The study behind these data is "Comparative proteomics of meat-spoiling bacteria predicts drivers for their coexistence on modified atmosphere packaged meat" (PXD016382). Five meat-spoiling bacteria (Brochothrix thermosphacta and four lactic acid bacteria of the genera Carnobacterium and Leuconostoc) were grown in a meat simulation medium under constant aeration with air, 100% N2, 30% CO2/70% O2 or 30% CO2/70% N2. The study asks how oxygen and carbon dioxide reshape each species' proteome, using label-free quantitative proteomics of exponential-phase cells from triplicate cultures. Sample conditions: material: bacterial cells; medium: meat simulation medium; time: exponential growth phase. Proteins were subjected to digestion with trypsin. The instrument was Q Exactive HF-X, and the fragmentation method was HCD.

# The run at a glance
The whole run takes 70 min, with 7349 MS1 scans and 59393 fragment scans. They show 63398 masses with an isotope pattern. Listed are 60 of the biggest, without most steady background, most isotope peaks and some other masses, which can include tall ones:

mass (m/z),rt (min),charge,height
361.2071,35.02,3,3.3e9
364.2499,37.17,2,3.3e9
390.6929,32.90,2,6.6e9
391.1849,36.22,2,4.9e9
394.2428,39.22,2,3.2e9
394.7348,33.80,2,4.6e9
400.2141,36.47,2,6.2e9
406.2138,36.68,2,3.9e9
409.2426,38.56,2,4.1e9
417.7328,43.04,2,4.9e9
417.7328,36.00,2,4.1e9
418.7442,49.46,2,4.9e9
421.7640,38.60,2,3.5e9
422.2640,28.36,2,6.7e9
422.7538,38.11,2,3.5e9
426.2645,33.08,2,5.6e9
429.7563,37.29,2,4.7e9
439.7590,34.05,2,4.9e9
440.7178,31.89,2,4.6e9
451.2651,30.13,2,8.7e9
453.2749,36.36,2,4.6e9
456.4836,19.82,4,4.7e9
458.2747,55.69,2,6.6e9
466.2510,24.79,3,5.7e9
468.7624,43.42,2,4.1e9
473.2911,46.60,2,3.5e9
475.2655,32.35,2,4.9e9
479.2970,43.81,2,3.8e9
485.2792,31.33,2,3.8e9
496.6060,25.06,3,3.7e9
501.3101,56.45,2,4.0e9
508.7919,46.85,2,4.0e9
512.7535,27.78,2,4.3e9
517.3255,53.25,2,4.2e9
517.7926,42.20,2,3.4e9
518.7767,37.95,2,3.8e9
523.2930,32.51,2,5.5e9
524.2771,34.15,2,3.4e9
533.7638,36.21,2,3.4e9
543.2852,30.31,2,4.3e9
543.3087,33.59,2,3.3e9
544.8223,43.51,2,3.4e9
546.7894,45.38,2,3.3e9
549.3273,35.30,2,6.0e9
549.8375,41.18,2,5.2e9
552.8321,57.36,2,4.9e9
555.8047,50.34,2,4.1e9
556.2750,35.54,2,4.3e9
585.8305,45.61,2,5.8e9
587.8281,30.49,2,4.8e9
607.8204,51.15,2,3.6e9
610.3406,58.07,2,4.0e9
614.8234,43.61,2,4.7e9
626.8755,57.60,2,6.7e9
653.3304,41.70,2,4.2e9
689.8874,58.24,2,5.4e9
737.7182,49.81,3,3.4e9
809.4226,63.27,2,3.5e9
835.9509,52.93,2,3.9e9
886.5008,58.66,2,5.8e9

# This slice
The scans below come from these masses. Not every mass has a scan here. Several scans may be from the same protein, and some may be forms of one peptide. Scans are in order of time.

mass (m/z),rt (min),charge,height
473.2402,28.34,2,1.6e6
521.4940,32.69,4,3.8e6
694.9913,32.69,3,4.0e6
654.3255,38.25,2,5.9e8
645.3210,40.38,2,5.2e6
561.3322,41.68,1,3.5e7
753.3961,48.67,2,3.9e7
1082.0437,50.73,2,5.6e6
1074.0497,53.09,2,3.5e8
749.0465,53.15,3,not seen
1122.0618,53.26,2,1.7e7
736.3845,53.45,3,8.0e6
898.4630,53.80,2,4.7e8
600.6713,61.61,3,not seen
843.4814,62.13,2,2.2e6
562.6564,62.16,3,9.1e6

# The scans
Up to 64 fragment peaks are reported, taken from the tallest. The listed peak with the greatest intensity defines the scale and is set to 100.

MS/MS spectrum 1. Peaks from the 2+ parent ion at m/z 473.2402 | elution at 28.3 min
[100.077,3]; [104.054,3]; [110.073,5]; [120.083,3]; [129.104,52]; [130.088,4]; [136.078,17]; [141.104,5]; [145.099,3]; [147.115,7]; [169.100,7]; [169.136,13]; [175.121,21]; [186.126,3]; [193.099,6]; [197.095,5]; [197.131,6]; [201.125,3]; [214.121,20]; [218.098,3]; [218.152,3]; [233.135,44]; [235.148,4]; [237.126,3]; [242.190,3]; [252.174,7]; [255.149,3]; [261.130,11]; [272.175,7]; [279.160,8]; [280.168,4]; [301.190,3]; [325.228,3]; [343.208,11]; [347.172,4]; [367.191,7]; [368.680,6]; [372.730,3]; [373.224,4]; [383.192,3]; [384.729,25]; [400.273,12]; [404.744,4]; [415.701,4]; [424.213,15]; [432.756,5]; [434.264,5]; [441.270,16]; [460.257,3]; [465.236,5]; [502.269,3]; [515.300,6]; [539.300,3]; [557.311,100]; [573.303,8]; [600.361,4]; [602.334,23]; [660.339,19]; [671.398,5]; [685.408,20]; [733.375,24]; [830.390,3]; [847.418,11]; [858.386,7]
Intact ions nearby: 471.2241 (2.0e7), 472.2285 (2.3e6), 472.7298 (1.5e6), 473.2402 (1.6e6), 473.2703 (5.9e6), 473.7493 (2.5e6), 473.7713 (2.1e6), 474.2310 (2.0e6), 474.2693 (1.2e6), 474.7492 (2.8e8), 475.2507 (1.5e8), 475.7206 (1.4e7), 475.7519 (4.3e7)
Fragment matches:
  175.121 y1
  272.175 y2
  373.224 y3
  502.269 y4
  573.303 y5
  660.339 y6
  255.149 y2-NH3
Top hit: GDISAETPR
Reliability: 90%

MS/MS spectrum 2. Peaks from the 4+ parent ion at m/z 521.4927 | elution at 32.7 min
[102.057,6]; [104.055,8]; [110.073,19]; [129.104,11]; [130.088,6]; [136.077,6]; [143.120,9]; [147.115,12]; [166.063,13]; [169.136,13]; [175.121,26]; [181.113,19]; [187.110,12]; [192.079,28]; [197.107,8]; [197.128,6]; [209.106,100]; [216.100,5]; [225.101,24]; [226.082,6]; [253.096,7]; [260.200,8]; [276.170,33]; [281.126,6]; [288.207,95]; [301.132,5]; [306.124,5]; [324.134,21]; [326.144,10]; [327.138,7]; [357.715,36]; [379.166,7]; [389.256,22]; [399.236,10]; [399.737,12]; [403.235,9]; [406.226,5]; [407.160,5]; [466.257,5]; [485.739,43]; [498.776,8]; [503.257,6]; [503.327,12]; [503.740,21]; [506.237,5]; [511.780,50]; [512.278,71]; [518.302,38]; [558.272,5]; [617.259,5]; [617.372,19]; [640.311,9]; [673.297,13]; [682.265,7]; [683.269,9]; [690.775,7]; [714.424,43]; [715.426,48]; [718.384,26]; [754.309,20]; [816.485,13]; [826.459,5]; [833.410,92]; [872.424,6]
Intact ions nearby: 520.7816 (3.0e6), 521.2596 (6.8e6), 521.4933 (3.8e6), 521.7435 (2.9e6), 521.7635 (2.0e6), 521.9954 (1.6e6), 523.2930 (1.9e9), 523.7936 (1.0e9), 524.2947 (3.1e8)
Fragment matches:
  147.115 y1
  260.200 y2
  503.327 y5
  640.311 y11++
  558.272 b5
  673.297 b6
  617.259 b10++
  690.775 b11++
  129.104 y1-H2O
  130.088 y1-NH3
  833.410 y8-NH3
  682.265 b11-NH3++
  102.057 immonium E
  104.055 immonium M
  110.073 immonium H
  136.077 immonium Y
Top hit: TREGNDMYHEM[+15.9949]AESGVLK
Reliability: 90%

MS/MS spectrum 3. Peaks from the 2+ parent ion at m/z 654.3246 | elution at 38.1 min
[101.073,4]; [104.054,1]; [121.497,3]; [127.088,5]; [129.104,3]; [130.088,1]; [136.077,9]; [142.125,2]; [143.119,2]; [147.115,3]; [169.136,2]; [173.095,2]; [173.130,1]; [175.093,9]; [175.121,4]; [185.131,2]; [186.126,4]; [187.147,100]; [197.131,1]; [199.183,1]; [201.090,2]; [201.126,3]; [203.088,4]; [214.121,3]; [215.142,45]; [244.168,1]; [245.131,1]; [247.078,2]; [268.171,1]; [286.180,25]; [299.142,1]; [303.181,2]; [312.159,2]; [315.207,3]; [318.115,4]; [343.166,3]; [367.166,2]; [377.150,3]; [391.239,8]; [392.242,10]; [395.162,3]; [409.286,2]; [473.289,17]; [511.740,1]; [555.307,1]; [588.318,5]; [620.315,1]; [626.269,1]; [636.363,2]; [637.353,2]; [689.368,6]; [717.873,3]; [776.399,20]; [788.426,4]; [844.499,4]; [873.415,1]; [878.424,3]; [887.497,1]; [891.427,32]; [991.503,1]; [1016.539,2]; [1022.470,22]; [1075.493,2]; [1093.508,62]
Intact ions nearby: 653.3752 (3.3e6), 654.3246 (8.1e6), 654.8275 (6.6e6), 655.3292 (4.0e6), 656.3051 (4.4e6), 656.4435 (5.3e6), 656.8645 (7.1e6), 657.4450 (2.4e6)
Fragment matches:
  175.121 y1
  303.181 y2
  473.289 y4
  588.318 y5
  689.368 y6
  776.399 y7
  891.427 y8
  1022.470 y9
  511.740 y9++
  1093.508 y10
  215.142 b2
  286.180 b3
  873.415 y8-H2O
  1075.493 y10-H2O
  197.131 b2-H2O
  268.171 b3-H2O
  187.147 a2
  175.093 internal AM-CO
  185.131 internal IA
  203.088 internal AM
  247.078 internal MD
  318.115 internal AMD
  101.073 immonium Q
  104.054 immonium M
Top hit: TIAMDSTDGLQR
Reliability: 99%

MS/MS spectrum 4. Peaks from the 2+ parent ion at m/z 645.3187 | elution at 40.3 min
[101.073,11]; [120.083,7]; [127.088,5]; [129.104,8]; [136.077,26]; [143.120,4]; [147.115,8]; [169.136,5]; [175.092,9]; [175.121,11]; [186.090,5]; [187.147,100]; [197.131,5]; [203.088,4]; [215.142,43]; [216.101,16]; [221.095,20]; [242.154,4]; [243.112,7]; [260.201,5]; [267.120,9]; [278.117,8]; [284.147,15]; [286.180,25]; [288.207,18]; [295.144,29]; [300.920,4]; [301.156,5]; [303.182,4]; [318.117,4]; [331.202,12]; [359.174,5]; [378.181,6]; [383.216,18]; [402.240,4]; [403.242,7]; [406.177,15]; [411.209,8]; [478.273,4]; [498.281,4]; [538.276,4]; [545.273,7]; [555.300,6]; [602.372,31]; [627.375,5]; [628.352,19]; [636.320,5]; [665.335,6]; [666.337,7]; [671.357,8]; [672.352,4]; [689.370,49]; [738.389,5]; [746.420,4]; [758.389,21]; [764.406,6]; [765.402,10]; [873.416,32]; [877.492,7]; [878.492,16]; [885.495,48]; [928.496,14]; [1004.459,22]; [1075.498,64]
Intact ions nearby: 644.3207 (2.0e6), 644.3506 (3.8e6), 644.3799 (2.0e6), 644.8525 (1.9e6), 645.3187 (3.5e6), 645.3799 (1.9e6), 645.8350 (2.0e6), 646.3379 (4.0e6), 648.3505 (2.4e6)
Fragment matches:
  175.121 y1
  303.182 y2
  671.357 y6
  758.389 y7
  873.416 y8
  1004.459 y9
  1075.498 y10
  215.142 b2
  286.180 b3
  197.131 b2-H2O
  187.147 a2
  636.320 precursor-H2O++
  318.117 internal AMD
  101.073 immonium Q
Top hit: TIAMDSTD[-18.0106]GLQR
Reliability: 35%
Lower-ranked matches: TIAMDST[-18.0106]DGLQR (confidence 35%); TIAMDS[-18.0106]TDGLQR (confidence 20%)
The peaks do not settle the modification site.

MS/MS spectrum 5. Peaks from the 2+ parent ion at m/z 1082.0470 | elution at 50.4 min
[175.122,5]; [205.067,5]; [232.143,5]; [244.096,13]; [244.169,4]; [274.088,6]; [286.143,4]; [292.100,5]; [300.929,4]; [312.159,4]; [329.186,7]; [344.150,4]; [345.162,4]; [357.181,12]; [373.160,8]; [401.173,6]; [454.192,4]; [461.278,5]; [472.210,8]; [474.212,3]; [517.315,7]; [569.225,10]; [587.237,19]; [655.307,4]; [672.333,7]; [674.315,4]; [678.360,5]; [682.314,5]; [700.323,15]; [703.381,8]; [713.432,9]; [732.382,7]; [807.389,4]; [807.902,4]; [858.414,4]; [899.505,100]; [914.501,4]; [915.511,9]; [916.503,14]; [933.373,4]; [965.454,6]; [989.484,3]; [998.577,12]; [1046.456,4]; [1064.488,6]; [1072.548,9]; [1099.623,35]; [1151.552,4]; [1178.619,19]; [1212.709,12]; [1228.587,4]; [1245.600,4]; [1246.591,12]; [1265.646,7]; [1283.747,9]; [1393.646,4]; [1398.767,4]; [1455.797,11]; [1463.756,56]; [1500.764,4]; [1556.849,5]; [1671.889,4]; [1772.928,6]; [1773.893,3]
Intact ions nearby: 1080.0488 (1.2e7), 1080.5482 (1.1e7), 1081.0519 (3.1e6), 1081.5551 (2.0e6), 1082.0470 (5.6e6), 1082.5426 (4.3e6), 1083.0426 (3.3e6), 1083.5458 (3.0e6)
Fragment matches:
  175.122 y1
  232.143 y2
  517.315 y5
  703.381 y7
  899.505 y9
  998.577 y10
  1099.623 y11
  1212.709 y12
  1283.747 y13
  1398.767 y14
  1455.797 y15
  1556.849 y16
  1671.889 y17
  1772.928 y18
  205.067 b2
  292.100 b3
  274.088 b3-H2O
  373.160 b4-H2O
  474.212 b5-H2O
  933.373 b10-H2O
  1046.456 b11-H2O
  286.143 internal VGE
Top hit: GM[+15.9949]SVTDTGDAITVPVGEATLGR
Reliability: 99%
Probably mixed in: DAGIDDLPTSPTYEQVTAAAK, 2+, precursor 1082.04. Ions: b3 244.096, b4 357.181, y5 461.278, b5 472.210, b6 587.237, b7 700.323, y11 1178.619, y12 1265.646, y14 1463.756

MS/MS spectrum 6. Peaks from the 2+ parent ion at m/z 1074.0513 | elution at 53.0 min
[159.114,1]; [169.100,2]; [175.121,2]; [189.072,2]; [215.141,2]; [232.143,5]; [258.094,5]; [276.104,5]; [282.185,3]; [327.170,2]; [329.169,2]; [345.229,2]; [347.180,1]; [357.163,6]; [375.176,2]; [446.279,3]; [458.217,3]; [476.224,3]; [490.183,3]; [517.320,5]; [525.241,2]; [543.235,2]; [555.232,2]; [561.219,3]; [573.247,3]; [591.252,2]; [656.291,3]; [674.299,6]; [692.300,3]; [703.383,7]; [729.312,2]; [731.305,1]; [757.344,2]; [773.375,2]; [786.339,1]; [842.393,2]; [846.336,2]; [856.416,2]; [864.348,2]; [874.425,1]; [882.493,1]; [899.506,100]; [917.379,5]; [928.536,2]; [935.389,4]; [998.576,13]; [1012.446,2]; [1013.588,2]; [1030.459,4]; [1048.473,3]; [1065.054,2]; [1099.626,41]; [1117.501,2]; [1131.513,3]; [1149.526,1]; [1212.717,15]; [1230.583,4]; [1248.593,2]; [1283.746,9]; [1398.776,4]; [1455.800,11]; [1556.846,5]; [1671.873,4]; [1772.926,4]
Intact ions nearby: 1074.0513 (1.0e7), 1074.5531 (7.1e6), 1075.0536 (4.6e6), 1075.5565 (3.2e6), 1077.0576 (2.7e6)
Compared with scan 5, the neutral mass is about 15.99 Da lighter. Recurring here: that scan's y11, y12, y13, y14, y15, y16, y17 and y18. Moved by the same mass: that scan's b2 to 189.072, b3 to 276.104.
Fragment matches:
  175.121 y1
  232.143 y2
  345.229 y3
  446.279 y4
  517.320 y5
  703.383 y7
  899.506 y9
  998.576 y10
  1099.626 y11
  1212.717 y12
  1283.746 y13
  1398.776 y14
  1455.800 y15
  1556.846 y16
  1671.873 y17
  1772.926 y18
  189.072 b2
  276.104 b3
  375.176 b4
  476.224 b5
  591.252 b6
  692.300 b7
  864.348 b9
  935.389 b10
  1048.473 b11
  1149.526 b12
  1248.593 b13
  258.094 b3-H2O
  357.163 b4-H2O
  458.217 b5-H2O
  573.247 b6-H2O
  846.336 b9-H2O
  917.379 b10-H2O
  1030.459 b11-H2O
  1131.513 b12-H2O
  1230.583 b13-H2O
  347.180 a4
  1065.054 precursor-H2O++
  215.141 internal IT
Top hit: GMSVTDTGDAITVPVGEATLGR
Reliability: 99%

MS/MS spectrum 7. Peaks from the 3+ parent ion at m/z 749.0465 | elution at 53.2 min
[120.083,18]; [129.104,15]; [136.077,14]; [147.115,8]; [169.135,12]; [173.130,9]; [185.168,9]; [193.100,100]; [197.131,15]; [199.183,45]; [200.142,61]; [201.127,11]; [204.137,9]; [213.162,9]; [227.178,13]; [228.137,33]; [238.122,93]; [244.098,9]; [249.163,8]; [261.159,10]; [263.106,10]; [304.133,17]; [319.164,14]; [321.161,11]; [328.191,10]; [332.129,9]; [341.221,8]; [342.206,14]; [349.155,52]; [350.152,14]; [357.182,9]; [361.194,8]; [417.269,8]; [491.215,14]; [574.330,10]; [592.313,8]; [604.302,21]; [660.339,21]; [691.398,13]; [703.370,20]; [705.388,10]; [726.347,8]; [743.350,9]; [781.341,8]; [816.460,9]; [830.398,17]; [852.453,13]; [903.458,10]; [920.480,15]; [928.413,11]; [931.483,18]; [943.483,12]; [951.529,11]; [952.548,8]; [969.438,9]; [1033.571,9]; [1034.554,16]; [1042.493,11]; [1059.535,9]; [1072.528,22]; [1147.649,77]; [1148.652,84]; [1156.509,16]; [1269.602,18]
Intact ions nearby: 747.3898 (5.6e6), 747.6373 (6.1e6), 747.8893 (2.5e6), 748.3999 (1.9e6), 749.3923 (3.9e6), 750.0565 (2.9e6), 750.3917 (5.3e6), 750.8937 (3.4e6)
Fragment matches: no ion series assigned
Top hit: unidentified

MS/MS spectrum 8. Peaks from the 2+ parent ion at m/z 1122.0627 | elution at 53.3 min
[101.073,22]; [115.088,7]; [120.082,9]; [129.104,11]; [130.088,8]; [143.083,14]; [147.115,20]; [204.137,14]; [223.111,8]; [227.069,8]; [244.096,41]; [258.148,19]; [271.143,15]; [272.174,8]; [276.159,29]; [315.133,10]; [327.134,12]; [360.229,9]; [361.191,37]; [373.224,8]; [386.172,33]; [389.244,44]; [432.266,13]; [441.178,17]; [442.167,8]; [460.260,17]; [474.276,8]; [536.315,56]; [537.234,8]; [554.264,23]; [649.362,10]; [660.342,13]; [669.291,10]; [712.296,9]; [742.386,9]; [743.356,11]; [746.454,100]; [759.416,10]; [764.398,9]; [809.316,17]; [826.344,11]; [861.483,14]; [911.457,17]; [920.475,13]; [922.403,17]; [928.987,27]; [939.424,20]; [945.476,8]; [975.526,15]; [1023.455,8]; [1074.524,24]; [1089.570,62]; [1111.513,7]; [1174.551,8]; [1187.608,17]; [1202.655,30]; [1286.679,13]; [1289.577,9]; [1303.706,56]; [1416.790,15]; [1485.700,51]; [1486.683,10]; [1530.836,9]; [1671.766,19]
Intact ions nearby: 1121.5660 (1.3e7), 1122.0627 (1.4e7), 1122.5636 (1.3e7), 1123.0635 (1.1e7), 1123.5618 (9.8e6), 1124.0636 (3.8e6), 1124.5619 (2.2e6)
Fragment matches:
  147.115 y1
  276.159 y2
  389.244 y3
  536.315 y4
  746.454 y6
  861.483 y7
  975.526 y8
  1089.570 y9
  1202.655 y10
  1303.706 y11
  1416.790 y12
  1530.836 y13
  928.987 y16++
  143.083 b2
  271.143 b3
  386.172 b4
  712.296 b7
  826.344 b8
  939.424 b9
  129.104 y1-H2O
  130.088 y1-NH3
  258.148 y2-H2O
  1286.679 y11-NH3
  920.475 y16-NH3++
  809.316 b8-NH3
  922.403 b9-NH3
  1023.455 b10-NH3
  115.088 a2
  244.096 internal QD
  315.133 internal AQD
  327.134 internal PDN
  441.178 internal PDNN
  554.264 internal PDNNL
  101.073 immonium Q
  120.082 immonium F
Top hit: AAQDPDNNLTINNDPIFLEK at M+1
Reliability: 90%

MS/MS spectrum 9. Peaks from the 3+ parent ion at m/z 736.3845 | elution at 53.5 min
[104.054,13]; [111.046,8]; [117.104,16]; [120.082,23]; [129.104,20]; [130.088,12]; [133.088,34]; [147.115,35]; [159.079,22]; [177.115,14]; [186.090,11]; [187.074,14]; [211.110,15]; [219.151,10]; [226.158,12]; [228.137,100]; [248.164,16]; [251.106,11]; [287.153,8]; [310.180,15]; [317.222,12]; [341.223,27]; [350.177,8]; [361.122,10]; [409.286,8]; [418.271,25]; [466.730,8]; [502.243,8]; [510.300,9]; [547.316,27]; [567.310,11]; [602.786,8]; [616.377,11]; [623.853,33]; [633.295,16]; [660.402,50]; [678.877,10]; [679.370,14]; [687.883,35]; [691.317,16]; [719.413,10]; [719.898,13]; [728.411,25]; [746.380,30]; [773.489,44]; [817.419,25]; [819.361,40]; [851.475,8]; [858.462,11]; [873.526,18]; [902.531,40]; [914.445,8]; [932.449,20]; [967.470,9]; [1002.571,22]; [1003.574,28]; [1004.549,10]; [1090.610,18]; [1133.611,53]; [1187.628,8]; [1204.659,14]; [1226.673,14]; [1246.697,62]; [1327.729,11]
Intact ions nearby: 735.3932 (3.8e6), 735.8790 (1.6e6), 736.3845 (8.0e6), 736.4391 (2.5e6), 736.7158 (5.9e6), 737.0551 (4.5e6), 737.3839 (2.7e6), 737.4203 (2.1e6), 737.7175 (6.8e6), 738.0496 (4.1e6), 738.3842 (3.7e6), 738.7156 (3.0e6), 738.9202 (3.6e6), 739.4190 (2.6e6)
Fragment matches:
  147.115 y1
  317.222 y3
  418.271 y4
  547.316 y5
  660.402 y6
  773.489 y7
  902.531 y8
  1003.574 y9
  1090.610 y10
  1204.659 y11
  187.074 b2
  819.361 b7
  932.449 b8
  466.730 b8++
  502.243 b9++
  602.786 b11++
  129.104 y1-H2O
  130.088 y1-NH3
  1187.628 y11-NH3
  914.445 b8-H2O
  159.079 a2
  633.295 internal PKYDE
  746.380 internal PKYDEL
Top hit: DAPKYDELANSTEILETGIK
Reliability: 99%

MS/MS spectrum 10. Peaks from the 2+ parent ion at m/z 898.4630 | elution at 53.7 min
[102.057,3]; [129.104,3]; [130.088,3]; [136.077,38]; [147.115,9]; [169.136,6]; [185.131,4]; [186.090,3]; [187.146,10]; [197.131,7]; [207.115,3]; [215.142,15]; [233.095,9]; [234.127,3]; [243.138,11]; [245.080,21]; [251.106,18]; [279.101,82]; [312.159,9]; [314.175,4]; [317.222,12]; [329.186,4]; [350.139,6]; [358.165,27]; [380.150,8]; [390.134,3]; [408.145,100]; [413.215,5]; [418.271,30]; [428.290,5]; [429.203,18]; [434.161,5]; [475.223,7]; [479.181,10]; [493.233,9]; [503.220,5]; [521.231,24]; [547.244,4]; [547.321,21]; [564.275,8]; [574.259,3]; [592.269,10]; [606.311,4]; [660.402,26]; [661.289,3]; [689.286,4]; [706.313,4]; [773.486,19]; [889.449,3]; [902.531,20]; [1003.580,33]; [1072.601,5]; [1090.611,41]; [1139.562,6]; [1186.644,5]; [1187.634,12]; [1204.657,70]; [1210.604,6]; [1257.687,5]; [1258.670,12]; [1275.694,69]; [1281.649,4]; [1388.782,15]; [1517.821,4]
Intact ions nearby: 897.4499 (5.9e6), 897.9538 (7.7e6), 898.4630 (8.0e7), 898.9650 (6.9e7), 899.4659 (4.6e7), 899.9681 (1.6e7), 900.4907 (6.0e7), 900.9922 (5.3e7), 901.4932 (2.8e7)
Compared with scan 9, the neutral mass is about 411.22 Da lighter. The peaks in common include scan 9's y4, y5, y6, y7, y8, y9, y10 and y11. Shifted by that mass: scan 9's b7 to 408.145 (b3 here), b8 to 521.231 (b4 here).
Fragment matches:
  147.115 y1
  317.222 y3
  418.271 y4
  547.321 y5
  660.402 y6
  773.486 y7
  902.531 y8
  1003.580 y9
  1090.611 y10
  1204.657 y11
  1275.694 y12
  1388.782 y13
  1517.821 y14
  279.101 b2
  408.145 b3
  521.231 b4
  592.269 b5
  706.313 b6
  129.104 y1-H2O
  130.088 y1-NH3
  1072.601 y10-H2O
  1186.644 y11-H2O
  1187.634 y11-NH3
  1257.687 y12-H2O
  1258.670 y12-NH3
  390.134 b3-H2O
  503.220 b4-H2O
  574.259 b5-H2O
  689.286 b6-NH3
  251.106 a2
  380.150 a3
  493.233 a4
  564.275 a5
  889.449 precursor-H2O++
  185.131 internal LA
  186.090 internal AN
  215.142 internal EL-CO
  243.138 internal EL
  245.080 internal DE
  314.175 internal ELA
  358.165 internal DEL
  429.203 internal DELA
  102.057 immonium E
  136.077 immonium Y
Top hit: YDELANSTEILETGIK
Reliability: 99%

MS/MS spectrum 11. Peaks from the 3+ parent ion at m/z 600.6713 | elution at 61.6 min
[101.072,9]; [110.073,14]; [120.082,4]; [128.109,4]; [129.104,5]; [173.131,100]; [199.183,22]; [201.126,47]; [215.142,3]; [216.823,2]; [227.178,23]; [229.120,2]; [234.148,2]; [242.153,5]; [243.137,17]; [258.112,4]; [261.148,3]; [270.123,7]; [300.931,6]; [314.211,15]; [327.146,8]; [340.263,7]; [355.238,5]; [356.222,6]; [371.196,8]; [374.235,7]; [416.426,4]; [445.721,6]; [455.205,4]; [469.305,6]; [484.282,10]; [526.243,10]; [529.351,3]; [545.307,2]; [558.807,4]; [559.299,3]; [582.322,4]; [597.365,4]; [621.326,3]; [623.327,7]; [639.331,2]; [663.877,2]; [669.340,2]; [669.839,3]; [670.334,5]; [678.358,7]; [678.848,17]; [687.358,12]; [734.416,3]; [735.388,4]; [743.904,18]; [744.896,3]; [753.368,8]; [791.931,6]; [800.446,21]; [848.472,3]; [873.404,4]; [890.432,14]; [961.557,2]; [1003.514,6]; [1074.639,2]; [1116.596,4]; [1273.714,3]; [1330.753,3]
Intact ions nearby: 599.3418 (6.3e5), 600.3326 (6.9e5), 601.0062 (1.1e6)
Fragment matches:
  270.123 y2
  327.146 y3
  455.205 y4
  526.243 y5
  639.331 y6
  753.368 y7
  890.432 y8
  445.721 y8++
  1003.514 y9
  1116.596 y10
  558.807 y10++
  623.327 y11++
  687.358 y12++
  743.904 y13++
  800.446 y14++
  201.126 b2
  314.211 b3
  873.404 y8-NH3
  678.358 y12-H2O++
  678.848 y12-NH3++
  735.388 y13-NH3++
  791.931 y14-NH3++
  173.131 a2
  199.183 internal LI-CO
  215.142 internal EL-CO
  227.178 internal LI
  242.153 internal IQ
  243.137 internal EL
  258.112 internal QE
  355.238 internal LIQ
  356.222 internal ELI
  371.196 internal IQE
  484.282 internal LIQE
  101.072 immonium Q
  110.073 immonium H
Top hit: TVLIQELIHNIAQGHN
Reliability: 99%

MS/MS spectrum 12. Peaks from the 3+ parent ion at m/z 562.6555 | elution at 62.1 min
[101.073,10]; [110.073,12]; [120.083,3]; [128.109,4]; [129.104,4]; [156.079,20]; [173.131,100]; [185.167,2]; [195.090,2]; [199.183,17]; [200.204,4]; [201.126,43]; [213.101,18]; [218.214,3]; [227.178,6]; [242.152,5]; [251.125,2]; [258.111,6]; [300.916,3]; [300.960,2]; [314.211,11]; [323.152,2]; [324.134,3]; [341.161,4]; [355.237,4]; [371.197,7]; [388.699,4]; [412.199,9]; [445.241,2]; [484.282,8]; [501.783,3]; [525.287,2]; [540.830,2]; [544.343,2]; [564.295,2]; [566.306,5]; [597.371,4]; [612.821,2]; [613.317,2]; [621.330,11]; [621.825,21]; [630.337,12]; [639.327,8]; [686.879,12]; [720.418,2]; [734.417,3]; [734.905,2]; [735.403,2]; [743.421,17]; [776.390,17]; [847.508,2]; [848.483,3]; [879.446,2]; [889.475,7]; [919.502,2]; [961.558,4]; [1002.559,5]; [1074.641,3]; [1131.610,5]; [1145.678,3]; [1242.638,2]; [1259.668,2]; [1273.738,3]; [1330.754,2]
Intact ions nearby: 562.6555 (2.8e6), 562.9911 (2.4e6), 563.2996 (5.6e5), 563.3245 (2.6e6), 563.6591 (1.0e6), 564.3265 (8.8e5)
Relative to scan 11, the neutral mass is about 114.05 Da lighter. The peaks in common include that scan's b2 and b3. Shifted by that mass: scan 11's y2 to 156.079 (y1 here), y3 to 213.101 (y2 here), y4 to 341.161 (y3 here), y5 to 412.199 (y4 here), y6 to 525.287 (y5 here).
Fragment matches:
  156.079 y1
  213.101 y2
  341.161 y3
  412.199 y4
  525.287 y5
  639.327 y6
  776.390 y7
  388.699 y7++
  889.475 y8
  445.241 y8++
  1002.559 y9
  501.783 y9++
  1131.610 y10
  566.306 y10++
  1259.668 y11
  630.337 y11++
  686.879 y12++
  743.421 y13++
  201.126 b2
  314.211 b3
  195.090 y2-H2O
  323.152 y3-H2O
  324.134 y3-NH3
  1242.638 y11-NH3
  621.330 y11-H2O++
  621.825 y11-NH3++
  734.417 y13-H2O++
  734.905 y13-NH3++
  173.131 a2
  199.183 internal LI-CO
  227.178 internal LI
  242.152 internal IQ
  258.111 internal QE
  355.237 internal LIQ
  371.197 internal IQE
  484.282 internal LIQE
  101.073 immonium Q
  110.073 immonium H
  735.403 y13-NH3++ 13C
Top hit: TVLIQELIHNIAQGH
Reliability: 99%

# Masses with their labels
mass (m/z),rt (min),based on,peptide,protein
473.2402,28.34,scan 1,GDISAETPR,atpD
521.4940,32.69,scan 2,TREGNDMYHEM[+15.9949]AESGVLK,atpD
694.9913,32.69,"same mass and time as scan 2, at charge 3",TREGNDMYHEM[+15.9949]AESGVLK,atpD
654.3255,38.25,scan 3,TIAMDSTDGLQR,atpD
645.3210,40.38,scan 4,TIAMDSTD[-18.0106]GLQR (site uncertain),atpD
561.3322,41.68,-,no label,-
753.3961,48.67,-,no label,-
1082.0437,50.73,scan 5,GM[+15.9949]SVTDTGDAITVPVGEATLGR,atpD
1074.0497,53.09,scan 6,GMSVTDTGDAITVPVGEATLGR,atpD
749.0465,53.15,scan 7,no label,-
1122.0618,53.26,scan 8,AAQDPDNNLTINNDPIFLEK at M+1,Oxidoreductase ion channel (A0ABM9VA29)
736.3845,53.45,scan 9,DAPKYDELANSTEILETGIK,atpD
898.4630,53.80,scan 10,YDELANSTEILETGIK,atpD
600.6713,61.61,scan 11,TVLIQELIHNIAQGHN,atpD
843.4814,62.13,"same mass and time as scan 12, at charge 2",TVLIQELIHNIAQGH,atpD
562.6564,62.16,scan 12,TVLIQELIHNIAQGH,atpD

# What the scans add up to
- Scans 1, 2, 3, 4, 5, 6, 9, 10, 11 and 12: 8 peptides of ATP synthase subunit beta (atpD, A0A9Q3SXF9). These scans cover residues 56-89, 102-110, 116-135, 160-175 and 187-204 of its 466 residues.